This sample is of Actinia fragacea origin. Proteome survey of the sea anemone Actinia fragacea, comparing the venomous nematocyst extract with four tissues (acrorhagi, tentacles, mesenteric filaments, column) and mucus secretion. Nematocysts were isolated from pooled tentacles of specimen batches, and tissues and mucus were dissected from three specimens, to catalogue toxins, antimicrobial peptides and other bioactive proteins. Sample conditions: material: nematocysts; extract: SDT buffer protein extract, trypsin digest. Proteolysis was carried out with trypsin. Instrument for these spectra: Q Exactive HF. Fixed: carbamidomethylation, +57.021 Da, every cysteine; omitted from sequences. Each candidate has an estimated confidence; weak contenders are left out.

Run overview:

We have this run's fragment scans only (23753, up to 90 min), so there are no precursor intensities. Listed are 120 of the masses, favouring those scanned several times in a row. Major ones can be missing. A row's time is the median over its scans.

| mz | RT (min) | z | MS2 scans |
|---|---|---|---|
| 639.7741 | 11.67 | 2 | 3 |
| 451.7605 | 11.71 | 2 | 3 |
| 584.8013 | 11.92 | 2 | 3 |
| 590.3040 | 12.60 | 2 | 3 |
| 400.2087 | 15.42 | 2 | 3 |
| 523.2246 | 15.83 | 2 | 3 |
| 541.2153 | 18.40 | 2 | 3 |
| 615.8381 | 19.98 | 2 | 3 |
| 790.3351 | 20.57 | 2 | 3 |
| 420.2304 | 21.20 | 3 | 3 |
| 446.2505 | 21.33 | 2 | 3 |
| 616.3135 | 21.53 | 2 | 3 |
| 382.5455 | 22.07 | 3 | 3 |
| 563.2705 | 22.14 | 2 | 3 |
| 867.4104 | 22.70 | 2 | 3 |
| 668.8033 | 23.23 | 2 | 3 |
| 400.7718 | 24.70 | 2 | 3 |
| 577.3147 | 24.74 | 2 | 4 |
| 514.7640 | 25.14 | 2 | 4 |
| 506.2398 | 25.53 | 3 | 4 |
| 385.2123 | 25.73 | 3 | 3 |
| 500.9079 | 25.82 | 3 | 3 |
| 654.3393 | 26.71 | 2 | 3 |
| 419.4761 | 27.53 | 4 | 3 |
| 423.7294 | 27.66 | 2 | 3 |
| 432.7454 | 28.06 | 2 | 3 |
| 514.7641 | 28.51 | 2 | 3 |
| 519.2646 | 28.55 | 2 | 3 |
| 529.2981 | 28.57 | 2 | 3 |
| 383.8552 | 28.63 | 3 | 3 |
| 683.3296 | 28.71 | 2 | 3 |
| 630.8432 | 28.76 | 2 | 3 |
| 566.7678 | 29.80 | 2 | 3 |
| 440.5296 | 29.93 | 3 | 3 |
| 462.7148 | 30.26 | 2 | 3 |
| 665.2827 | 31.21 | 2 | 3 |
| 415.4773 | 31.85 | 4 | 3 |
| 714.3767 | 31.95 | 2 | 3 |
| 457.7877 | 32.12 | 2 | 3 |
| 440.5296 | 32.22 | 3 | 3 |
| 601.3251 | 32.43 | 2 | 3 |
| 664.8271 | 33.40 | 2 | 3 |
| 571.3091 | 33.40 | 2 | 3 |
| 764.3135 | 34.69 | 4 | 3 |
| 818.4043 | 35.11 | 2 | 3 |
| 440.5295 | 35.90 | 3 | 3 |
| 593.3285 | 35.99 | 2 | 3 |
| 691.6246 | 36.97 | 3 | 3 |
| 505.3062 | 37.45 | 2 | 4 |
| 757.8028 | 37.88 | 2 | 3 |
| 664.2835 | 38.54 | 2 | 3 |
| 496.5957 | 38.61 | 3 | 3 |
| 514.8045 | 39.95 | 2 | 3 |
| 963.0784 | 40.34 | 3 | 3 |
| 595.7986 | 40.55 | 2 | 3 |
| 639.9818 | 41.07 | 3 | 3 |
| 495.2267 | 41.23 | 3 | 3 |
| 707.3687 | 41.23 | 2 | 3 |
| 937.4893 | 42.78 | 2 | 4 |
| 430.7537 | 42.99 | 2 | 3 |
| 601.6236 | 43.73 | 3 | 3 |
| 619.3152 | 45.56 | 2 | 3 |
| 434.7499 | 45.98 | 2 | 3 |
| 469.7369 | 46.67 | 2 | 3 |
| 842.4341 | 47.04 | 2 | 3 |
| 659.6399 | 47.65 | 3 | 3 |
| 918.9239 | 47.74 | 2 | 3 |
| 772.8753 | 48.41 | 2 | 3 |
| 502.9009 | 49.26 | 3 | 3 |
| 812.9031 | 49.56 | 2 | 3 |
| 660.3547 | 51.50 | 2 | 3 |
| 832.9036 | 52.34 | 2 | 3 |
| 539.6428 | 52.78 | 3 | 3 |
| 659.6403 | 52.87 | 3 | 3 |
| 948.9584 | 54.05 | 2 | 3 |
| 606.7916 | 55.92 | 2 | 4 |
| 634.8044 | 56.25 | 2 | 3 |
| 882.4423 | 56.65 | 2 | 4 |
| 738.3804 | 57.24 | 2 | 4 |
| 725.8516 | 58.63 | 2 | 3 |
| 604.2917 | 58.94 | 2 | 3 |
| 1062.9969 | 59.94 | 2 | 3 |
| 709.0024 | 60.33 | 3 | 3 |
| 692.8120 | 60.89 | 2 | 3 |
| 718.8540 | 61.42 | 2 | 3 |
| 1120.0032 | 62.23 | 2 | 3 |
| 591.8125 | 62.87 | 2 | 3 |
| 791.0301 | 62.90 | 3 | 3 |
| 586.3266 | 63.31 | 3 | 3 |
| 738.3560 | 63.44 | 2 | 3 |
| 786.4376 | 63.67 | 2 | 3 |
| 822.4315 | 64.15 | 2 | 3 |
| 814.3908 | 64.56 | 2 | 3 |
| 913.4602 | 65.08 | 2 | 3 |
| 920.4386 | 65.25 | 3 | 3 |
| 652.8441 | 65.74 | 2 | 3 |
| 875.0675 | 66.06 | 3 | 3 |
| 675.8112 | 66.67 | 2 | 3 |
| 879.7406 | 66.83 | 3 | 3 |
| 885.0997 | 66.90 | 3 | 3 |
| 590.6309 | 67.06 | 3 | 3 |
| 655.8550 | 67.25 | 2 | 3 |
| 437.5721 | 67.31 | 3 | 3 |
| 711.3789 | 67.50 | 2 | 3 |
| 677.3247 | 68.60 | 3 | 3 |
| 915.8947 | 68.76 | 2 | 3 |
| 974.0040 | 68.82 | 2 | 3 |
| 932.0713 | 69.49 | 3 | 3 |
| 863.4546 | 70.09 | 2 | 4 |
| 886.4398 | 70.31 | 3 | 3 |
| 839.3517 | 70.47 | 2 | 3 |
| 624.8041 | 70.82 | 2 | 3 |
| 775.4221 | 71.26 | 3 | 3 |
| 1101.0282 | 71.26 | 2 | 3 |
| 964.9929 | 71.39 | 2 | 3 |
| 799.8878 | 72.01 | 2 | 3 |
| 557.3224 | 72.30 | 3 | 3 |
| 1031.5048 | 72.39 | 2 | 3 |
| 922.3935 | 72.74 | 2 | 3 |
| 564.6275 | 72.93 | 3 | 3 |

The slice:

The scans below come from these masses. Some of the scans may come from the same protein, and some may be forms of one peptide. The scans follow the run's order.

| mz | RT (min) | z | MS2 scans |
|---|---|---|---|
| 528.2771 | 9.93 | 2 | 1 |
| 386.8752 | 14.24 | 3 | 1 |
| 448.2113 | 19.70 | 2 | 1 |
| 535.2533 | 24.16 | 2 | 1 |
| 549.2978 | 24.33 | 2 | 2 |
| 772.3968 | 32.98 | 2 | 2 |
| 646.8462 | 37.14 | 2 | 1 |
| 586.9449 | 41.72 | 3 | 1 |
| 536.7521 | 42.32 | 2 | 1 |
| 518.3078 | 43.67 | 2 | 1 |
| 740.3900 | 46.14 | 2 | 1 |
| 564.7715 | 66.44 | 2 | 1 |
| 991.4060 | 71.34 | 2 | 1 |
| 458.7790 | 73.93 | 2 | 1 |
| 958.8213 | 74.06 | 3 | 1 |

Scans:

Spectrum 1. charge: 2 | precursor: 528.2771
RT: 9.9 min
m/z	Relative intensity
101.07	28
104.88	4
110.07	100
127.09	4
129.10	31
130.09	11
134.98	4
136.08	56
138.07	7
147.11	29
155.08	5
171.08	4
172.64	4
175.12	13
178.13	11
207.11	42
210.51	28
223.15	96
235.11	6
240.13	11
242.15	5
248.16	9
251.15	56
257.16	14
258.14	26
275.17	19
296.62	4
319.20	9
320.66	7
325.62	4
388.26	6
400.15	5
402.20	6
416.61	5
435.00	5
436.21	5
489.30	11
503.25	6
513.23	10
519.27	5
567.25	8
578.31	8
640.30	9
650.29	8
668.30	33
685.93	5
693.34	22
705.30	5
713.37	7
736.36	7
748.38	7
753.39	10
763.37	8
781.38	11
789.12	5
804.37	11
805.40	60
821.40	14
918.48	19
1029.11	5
Marked peaks:
* 147.11 = y1 +K
* 275.17 = y2 +Q
* 388.26 = y3 +I
* 489.30 = y4 +T
* 748.38 = y7 +GSD
* 805.40 = y8 +G
* 918.48 = y9 +I
* 251.15 = b2 +HI
* 567.25 = b6
* 668.30 = b7 +T
* 781.38 = b8 +I
* 129.10 = y1-H2O
* 130.09 = y1-NH3
* 257.16 = y2-H2O
* 258.14 = y2-NH3
* 650.29 = b7-H2O
* 763.37 = b8-H2O
* 223.15 = a2
* 640.30 = a7
* 753.39 = a8
* 519.27 = precursor-H2O++
* 242.15 = internal-IQ
* 101.07 = imm(Q)
* 110.07 = imm(H)
Ranked matches:
- HIGGSDTIQK, very strong, 99%
Apparently also in the isolation window: AYQDASTATK, 2+, precursor 528.25. Ions: b2 235.11, y2 248.16, y3 319.20, y6 578.31, y7 693.34, y8 821.40

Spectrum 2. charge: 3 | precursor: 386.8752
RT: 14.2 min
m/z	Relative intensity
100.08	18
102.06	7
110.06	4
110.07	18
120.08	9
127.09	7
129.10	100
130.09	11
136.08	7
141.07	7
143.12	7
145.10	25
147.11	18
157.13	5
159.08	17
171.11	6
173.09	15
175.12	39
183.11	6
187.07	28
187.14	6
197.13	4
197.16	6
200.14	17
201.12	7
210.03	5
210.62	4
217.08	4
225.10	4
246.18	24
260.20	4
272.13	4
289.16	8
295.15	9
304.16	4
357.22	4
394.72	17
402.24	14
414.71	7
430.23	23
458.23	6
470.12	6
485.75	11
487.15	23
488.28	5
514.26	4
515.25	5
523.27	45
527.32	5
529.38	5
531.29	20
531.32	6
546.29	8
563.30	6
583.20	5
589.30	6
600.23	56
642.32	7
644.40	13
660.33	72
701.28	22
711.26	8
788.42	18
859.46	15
Marked peaks:
* 175.12 = y1 +R
* 289.16 = y2 +N
* 402.24 = y3 +L
* 531.29 = y4 +E
* 660.33 = y5 +E
* 788.42 = y6 +K
* 394.72 = y6++
* 859.46 = y7 +A
* 430.23 = y7++
* 523.27 = y9++ +GE
* 171.11 = b2 +IG
* 272.13 = y2-NH3
* 514.26 = y4-NH3
* 642.32 = y5-H2O
* 485.75 = y8-H2O++
* 143.12 = a2
* 102.06 = imm(E)
Ranked matches:
- IGEAKEELNR, very strong, 99%

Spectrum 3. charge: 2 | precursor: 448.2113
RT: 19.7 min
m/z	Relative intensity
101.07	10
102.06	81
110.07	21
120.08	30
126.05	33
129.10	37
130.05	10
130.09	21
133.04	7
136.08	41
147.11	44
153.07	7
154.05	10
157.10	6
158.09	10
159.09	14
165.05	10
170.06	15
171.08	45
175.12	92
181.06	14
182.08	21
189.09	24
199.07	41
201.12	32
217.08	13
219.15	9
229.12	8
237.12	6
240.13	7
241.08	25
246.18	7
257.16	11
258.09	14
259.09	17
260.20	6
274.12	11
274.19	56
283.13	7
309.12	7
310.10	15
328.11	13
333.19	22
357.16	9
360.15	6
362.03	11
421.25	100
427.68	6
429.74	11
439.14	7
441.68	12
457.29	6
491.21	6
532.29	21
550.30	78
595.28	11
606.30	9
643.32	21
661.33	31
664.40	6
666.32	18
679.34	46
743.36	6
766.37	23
Marked peaks:
* 175.12 = y1 +R
* 274.19 = y2 +V
* 421.25 = y3 +F
* 550.30 = y4 +E
* 679.34 = y5 +E
* 766.37 = y6 +S
* 217.08 = b2 +ES
* 158.09 = y1-NH3
* 257.16 = y2-NH3
* 532.29 = y4-H2O
* 661.33 = y5-H2O
* 199.07 = b2-H2O
* 328.11 = b3-H2O
* 102.06 = a1
* 189.09 = a2
* 241.08 = internal-EE-H2O
* 259.09 = internal-EE
* 120.08 = imm(F)
Ranked matches:
- ESEEFVR, very strong, 99%

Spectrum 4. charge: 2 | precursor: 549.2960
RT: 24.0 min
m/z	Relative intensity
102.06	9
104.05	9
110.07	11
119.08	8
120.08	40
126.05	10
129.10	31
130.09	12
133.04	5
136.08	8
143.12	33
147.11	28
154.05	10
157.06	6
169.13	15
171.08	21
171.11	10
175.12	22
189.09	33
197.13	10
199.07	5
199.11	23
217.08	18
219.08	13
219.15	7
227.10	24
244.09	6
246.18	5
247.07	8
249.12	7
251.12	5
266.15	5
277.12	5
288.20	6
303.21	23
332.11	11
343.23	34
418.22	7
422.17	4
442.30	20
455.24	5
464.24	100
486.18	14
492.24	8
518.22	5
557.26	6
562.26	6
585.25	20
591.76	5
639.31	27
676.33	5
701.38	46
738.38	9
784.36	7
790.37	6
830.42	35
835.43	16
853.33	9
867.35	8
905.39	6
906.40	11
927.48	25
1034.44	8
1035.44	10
Marked peaks:
* 147.11 = y1 +K
* 246.18 = y2 +V
* 343.23 = y3 +P
* 442.30 = y4 +V
* 701.38 = y7 +GSD
* 830.42 = y8 +E
* 927.48 = y9 +P
* 464.24 = y9++
* 171.11 = b2 +AV
* 129.10 = y1-H2O
* 130.09 = y1-NH3
* 455.24 = y9-H2O++
* 143.12 = a2
* 486.18 = internal-PEGSD
* 585.25 = internal-PEGSDV
* 102.06 = imm(E)
Ranked matches:
- AVPEGSDVPVK, very strong, 99%

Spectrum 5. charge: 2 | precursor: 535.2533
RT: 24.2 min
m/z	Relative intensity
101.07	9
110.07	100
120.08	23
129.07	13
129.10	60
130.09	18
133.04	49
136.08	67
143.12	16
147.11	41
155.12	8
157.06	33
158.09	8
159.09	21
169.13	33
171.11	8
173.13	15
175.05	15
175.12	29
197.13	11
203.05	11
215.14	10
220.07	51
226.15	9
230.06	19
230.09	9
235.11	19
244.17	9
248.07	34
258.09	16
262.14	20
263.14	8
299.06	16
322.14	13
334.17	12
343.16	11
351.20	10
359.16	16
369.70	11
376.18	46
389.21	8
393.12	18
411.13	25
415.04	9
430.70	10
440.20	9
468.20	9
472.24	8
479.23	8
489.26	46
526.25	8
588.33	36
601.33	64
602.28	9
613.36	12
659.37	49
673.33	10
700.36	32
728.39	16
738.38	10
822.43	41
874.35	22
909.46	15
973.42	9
Marked peaks:
* 147.11 = y1 +K
* 262.14 = y2 +D
* 376.18 = y3 +N
* 489.26 = y4 +I
* 588.33 = y5 +V
* 659.37 = y6 +A
* 822.43 = y7 +Y
* 909.46 = y8 +S
* 248.07 = b2 +CS
* 411.13 = b3 +Y
* 129.10 = y1-H2O
* 130.09 = y1-NH3
* 359.16 = y3-NH3
* 472.24 = y4-NH3
* 230.06 = b2-H2O
* 393.12 = b3-H2O
* 133.04 = a1
* 220.07 = a2
* 526.25 = precursor-H2O++
* 143.12 = internal-AV-CO
* 171.11 = internal-AV
* 235.11 = internal-YA
* 322.14 = internal-SYA
* 334.17 = internal-YAV
* 343.16 = internal-IND
* 136.08 = imm(Y)
Ranked matches:
- CSYAVINDK, very strong, 99%

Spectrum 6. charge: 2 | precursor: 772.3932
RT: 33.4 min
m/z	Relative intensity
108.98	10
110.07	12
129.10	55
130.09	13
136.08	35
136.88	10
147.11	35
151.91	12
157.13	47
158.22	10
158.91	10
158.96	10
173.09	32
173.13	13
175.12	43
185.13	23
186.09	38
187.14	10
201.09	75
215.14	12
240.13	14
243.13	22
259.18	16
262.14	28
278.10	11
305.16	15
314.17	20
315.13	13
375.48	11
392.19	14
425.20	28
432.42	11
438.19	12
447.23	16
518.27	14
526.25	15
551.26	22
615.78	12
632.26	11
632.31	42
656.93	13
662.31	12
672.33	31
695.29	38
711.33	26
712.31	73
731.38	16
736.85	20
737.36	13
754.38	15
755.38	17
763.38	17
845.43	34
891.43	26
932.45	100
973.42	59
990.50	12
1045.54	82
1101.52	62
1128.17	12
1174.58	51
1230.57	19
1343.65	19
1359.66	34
Marked peaks:
* 175.12 = y1 +R
* 447.23 = y4 +SAN
* 518.27 = y5 +A
* 632.31 = y6 +N
* 731.38 = y7 +V
* 845.43 = y8 +N
* 932.45 = y9 +S
* 1045.54 = y10 +L
* 1174.58 = y11 +E
* 1359.66 = y13 +GQ
* 185.13 = b2 +AI
* 157.13 = a2
* 315.13 = internal-GQE
Ranked matches:
- AIGQELSNVNASANR, very strong, 99%

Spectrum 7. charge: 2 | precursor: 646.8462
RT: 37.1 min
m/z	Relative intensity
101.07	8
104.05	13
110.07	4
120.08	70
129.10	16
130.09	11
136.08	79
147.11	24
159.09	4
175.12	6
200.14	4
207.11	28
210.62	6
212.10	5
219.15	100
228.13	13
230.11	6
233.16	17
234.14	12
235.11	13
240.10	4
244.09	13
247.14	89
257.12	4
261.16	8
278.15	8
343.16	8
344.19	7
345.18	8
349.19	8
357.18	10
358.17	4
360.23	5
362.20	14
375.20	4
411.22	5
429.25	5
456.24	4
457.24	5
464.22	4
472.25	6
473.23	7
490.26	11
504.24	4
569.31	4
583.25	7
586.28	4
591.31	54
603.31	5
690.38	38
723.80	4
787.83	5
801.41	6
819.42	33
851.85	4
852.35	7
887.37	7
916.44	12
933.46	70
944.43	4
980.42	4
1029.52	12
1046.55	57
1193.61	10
Marked peaks: no assignments
Ranked matches: unassigned

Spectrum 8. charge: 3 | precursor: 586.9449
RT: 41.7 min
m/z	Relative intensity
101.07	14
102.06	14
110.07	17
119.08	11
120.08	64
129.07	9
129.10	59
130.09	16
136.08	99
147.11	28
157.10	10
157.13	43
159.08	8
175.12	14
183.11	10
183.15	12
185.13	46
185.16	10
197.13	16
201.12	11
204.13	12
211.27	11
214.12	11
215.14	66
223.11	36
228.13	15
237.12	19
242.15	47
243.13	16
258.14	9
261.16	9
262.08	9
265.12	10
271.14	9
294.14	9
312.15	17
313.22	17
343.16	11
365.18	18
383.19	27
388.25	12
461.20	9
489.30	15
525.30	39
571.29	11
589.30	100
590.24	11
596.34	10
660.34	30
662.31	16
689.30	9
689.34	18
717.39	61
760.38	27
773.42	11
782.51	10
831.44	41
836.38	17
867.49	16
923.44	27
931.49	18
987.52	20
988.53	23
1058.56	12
Marked peaks:
* 147.11 = y1 +K
* 204.13 = y2 +G
* 388.25 = y4 +AI
* 689.34 = y7 +GDE
* 760.38 = y8 +A
* 923.44 = y9 +Y
* 590.24 = b6
* 836.38 = b8 +VF
* 129.10 = y1-H2O
* 130.09 = y1-NH3
* 662.31 = y13-H2O++
* 102.06 = imm(E)
* 120.08 = imm(F)
* 136.08 = imm(Y)
Ranked matches:
- DKSSGDVFYAGDEAIGK, very strong, 99%
Apparently also in the isolation window: LAGVNPMTLQK, 2+, precursor 586.33. Ions: b2 185.13, b3 242.15, y4 489.30, y6 717.39, y7 831.44, y9 987.52, y10 1058.56

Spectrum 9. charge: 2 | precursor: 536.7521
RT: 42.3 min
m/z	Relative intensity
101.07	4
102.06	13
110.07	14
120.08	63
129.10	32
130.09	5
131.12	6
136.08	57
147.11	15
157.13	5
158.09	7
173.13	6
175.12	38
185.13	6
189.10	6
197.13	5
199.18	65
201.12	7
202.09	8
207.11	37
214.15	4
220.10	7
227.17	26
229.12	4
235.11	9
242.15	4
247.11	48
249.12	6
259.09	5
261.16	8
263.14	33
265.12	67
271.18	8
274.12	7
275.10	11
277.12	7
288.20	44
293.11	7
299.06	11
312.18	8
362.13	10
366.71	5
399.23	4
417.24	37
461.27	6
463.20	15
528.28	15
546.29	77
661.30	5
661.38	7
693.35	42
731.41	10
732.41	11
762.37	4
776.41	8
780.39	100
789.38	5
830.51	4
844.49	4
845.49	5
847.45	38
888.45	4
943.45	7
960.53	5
Marked peaks:
* 175.12 = y1 +R
* 288.20 = y2 +I
* 417.24 = y3 +E
* 546.29 = y4 +E
* 693.35 = y5 +F
* 780.39 = y6 +S
* 943.45 = y7 +Y
* 293.11 = b2 +EY
* 158.09 = y1-NH3
* 271.18 = y2-NH3
* 399.23 = y3-H2O
* 528.28 = y4-H2O
* 762.37 = y6-H2O
* 275.10 = b2-H2O
* 362.13 = b3-H2O
* 102.06 = a1
* 265.12 = a2
* 207.11 = internal-SF-CO
* 235.11 = internal-SF
* 249.12 = internal-FE-CO
* 259.09 = internal-EE
* 277.12 = internal-FE
* 120.08 = imm(F)
* 136.08 = imm(Y)
Ranked matches:
- EYSFEEIR, very strong, 99%

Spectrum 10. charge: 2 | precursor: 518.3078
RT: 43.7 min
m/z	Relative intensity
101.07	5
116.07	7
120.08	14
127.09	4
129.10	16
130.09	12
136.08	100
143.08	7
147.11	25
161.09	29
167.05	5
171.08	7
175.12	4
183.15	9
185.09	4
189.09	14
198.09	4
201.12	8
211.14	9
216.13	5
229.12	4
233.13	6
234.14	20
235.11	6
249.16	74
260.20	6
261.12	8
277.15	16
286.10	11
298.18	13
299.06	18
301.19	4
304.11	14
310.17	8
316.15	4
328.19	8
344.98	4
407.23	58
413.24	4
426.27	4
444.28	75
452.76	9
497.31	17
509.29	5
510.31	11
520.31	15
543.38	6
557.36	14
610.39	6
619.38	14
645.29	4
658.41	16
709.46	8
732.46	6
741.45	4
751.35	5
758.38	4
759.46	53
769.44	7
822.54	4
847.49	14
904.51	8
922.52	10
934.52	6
Marked peaks:
* 147.11 = y1 +K
* 234.14 = y2 +S
* 444.28 = y4 +PI
* 557.36 = y5 +L
* 658.41 = y6 +T
* 759.46 = y7 +T
* 922.52 = y8 +Y
* 277.15 = b2 +LY
* 129.10 = y1-H2O
* 130.09 = y1-NH3
* 216.13 = y2-H2O
* 426.27 = y4-H2O
* 741.45 = y7-H2O
* 904.51 = y8-H2O
* 452.76 = y8-H2O++
* 249.16 = a2
* 183.15 = internal-LP-CO
* 201.12 = internal-IS
* 211.14 = internal-LP
* 298.18 = internal-PIS
* 413.24 = internal-TTLP
* 136.08 = imm(Y)
Ranked matches:
- LYTTLPISK, very strong, 99%

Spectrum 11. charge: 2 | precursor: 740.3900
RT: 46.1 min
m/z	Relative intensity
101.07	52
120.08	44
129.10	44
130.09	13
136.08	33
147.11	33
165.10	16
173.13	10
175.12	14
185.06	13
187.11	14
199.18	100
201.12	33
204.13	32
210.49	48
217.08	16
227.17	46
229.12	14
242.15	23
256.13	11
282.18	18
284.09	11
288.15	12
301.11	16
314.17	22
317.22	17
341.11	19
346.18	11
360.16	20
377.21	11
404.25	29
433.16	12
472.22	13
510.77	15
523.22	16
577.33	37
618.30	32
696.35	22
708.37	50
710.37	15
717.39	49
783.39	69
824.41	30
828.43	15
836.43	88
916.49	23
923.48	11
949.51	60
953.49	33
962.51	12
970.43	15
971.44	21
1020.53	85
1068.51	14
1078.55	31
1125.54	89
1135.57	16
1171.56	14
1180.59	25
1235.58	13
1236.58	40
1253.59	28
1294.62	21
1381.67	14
Marked peaks:
* 147.11 = y1 +K
* 204.13 = y2 +G
* 317.22 = y3 +L
* 404.25 = y4 +S
* 696.35 = y6 +YE
* 783.39 = y7 +S
* 953.49 = y9 +GI
* 1068.51 = y10 +D
* 1125.54 = y11 +G
* 1253.59 = y12 +Q
* 227.17 = b2 +II
* 129.10 = y1-H2O
* 130.09 = y1-NH3
* 187.11 = y2-NH3
* 1235.58 = y12-H2O
* 1236.58 = y12-NH3
* 618.30 = y12-H2O++
* 199.18 = a2
* 301.11 = internal-QGD
* 101.07 = imm(Q)
* 136.08 = imm(Y)
Ranked matches:
- IIQGDGISYESLGK, very strong, 99%
Apparently also in the isolation window: VSSEELQMSLTTR, 2+, precursor 740.87. Ions: y1 175.12, y3 377.21, y5 577.33, y6 708.37, y7 836.43, y8 949.51, y9 1078.55, y11 1294.62

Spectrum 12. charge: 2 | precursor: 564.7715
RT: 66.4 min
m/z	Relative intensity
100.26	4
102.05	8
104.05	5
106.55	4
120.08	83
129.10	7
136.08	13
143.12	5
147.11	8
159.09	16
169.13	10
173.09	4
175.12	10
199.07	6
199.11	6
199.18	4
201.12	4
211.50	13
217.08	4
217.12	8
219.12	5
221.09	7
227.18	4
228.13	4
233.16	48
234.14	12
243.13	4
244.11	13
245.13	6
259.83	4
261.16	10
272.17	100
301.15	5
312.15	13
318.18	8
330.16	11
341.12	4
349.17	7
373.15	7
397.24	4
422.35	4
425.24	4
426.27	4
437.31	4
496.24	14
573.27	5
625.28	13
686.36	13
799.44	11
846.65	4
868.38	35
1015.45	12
Marked peaks:
* 147.11 = y1 +K
* 234.14 = y2 +S
* 349.17 = y3 +D
* 496.24 = y4 +F
* 625.28 = y5 +E
* 868.38 = y7 +GW
* 1015.45 = y8 +F
* 261.16 = b2 +LF
* 318.18 = b3 +G
* 129.10 = y1-H2O
* 217.12 = y2-NH3
* 233.16 = a2
* 244.11 = internal-GW
* 373.15 = internal-GWE
* 102.05 = imm(E)
* 120.08 = imm(F)
* 159.09 = imm(W)
Ranked matches:
- LFGWEFDSK, very strong, 99%

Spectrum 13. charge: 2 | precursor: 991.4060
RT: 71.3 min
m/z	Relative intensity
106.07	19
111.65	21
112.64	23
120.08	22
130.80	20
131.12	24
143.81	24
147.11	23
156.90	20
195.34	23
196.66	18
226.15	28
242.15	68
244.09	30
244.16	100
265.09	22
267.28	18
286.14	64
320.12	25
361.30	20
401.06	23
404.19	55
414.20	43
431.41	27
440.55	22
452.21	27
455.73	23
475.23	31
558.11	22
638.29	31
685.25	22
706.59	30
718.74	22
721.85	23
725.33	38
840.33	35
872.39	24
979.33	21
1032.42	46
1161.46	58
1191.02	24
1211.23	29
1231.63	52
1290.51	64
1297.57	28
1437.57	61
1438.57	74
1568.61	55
Marked peaks:
* 147.11 = y1 +K
* 244.16 = y2 +P
* 404.19 = y3 +C
* 475.23 = y4 +A
* 638.29 = y5 +Y
* 725.33 = y6 +S
* 872.39 = y7 +F
* 1032.42 = y8 +C
* 1161.46 = y9 +E
* 1290.51 = y10 +E
* 1437.57 = y11 +F
* 1568.61 = y12 +M
* 286.14 = b3 +GDL
* 414.20 = b4 +Q
* 226.15 = y2-H2O
* 840.33 = y13-NH3++
* 242.15 = internal-LQ
* 120.08 = imm(F)
* 1438.57 = y11 isotope
Ranked matches:
- GDLQMFEECFSYACPK, very strong, 99%

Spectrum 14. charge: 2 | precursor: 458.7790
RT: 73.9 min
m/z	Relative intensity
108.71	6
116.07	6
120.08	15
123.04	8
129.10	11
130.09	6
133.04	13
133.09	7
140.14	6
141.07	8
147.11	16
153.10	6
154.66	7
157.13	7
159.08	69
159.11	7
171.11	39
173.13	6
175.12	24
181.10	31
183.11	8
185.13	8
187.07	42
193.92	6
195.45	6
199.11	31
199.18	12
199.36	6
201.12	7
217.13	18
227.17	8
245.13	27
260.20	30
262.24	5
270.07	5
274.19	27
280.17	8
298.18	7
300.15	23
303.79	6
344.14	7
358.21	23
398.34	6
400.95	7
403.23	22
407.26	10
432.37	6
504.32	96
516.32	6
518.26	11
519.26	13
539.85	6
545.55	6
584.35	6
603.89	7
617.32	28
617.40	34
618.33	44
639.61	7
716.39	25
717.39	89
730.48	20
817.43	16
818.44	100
Marked peaks:
* 147.11 = y1 +K
* 260.20 = y2 +L
* 407.26 = y3 +F
* 504.32 = y4 +P
* 617.40 = y5 +L
* 730.48 = y6 +L
* 187.07 = b2 +DA
* 300.15 = b3 +L
* 129.10 = y1-H2O
* 130.09 = y1-NH3
* 159.08 = a2
* 358.21 = internal-LPF
* 120.08 = imm(F)
Ranked matches:
- DALLPFLK, very strong, 99%

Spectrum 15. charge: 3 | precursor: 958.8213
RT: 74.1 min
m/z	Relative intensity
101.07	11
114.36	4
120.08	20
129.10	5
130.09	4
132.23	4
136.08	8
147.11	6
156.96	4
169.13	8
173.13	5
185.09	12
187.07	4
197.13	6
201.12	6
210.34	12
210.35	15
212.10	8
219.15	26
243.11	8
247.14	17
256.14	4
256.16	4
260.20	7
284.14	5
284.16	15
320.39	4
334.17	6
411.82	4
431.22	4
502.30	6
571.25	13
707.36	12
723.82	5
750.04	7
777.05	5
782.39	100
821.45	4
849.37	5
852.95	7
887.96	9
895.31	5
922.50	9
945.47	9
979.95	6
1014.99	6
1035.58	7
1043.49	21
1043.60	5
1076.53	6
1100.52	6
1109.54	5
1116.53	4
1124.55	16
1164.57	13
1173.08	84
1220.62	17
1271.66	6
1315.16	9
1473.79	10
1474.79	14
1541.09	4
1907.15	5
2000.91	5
Marked peaks:
* 147.11 = y1 +K
* 260.20 = y2 +L
* 887.96 = y15++
* 945.47 = y16++ +D
* 1124.55 = y19++ +PNF
* 1173.08 = y20++ +P
* 247.14 = b2 +FV
* 334.17 = b3 +S
* 431.22 = b4 +P
* 1100.52 = b10
* 129.10 = y1-H2O
* 130.09 = y1-NH3
* 1164.57 = y20-NH3++
* 219.15 = a2
* 284.16 = internal-VSP
* 571.25 = internal-PPNFD
* 101.07 = imm(Q)
* 120.08 = imm(F)
* 136.08 = imm(Y)
Ranked matches:
- FVSPVPPNFDAPANYNREPFNLQLK, strong, 90%

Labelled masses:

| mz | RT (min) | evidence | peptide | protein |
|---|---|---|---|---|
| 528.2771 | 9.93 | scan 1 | HIGGSDTIQK | thioredoxin-disulfide reductase (NADPH) (A0A6P8IYX5) |
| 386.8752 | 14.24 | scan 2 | IGEAKEELNR | ADP-ribosylation factor (A0A6P8IJ18) |
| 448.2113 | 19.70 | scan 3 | ESEEFVR | Uncharacterized protein LOC116306438 (A0A6P8J494) |
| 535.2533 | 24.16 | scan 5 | CSYAVINDK | Nicotinamide phosphoribosyltransferase (A0A6P8J4D9) |
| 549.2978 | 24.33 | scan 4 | AVPEGSDVPVK | Nicotinamide phosphoribosyltransferase (A0A6P8J4D9) |
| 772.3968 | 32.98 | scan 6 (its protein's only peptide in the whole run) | AIGQELSNVNASANR | DNA repair protein RAD50-like (A0A6P8HKC9) (rests on one peptide) |
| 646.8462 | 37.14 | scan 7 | no label | - |
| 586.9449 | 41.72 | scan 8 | DKSSGDVFYAGDEAIGK | Actin-like (A0A6P8IPH7) |
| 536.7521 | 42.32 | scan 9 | EYSFEEIR | Nicotinamide phosphoribosyltransferase (A0A6P8J4D9) |
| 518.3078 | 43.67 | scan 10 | LYTTLPISK | Eukaryotic translation initiation factor 3 subunit L (A0A6P8H9Y3) |
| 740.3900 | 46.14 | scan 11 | IIQGDGISYESLGK | Nicotinamide phosphoribosyltransferase (A0A6P8J4D9) |
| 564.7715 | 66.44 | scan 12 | LFGWEFDSK | thioredoxin-disulfide reductase (NADPH) (A0A6P8IYX5) |
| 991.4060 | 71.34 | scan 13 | GDLQMFEECFSYACPK | Eukaryotic translation initiation factor 3 subunit L (A0A6P8H9Y3) |
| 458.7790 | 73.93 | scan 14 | DALLPFLK | Uncharacterized protein LOC116306438 (A0A6P8J494) |
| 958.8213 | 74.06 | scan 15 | FVSPVPPNFDAPANYNREPFNLQLK | Eukaryotic translation initiation factor 3 subunit L (A0A6P8H9Y3) |

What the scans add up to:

- Scans 1 and 12: 2 peptides of thioredoxin-disulfide reductase (NADPH) (LOC116305390, A0A6P8IYX5, Actinia tenebrosa). These scans cover residues 80-89 and 181-189 of its 593 residues.
- Scans 3 and 14: 2 peptides of Uncharacterized protein LOC116306438 (LOC116306438, A0A6P8J494, Actinia tenebrosa). These scans cover residues 6-13 and 123-129 of its 164 residues.
- Scans 4, 5, 9 and 11: 4 peptides of Nicotinamide phosphoribosyltransferase (LOC116308254, A0A6P8J4D9, Actinia tenebrosa). These scans cover residues 107-117, 335-348, 386-394 and 452-459 of its 475 residues.
- Scans 10, 13 and 15: 3 peptides of Eukaryotic translation initiation factor 3 subunit L (LOC116289551, A0A6P8H9Y3, Actinia tenebrosa). These scans cover residues 366-406 and 427-435 of its 521 residues.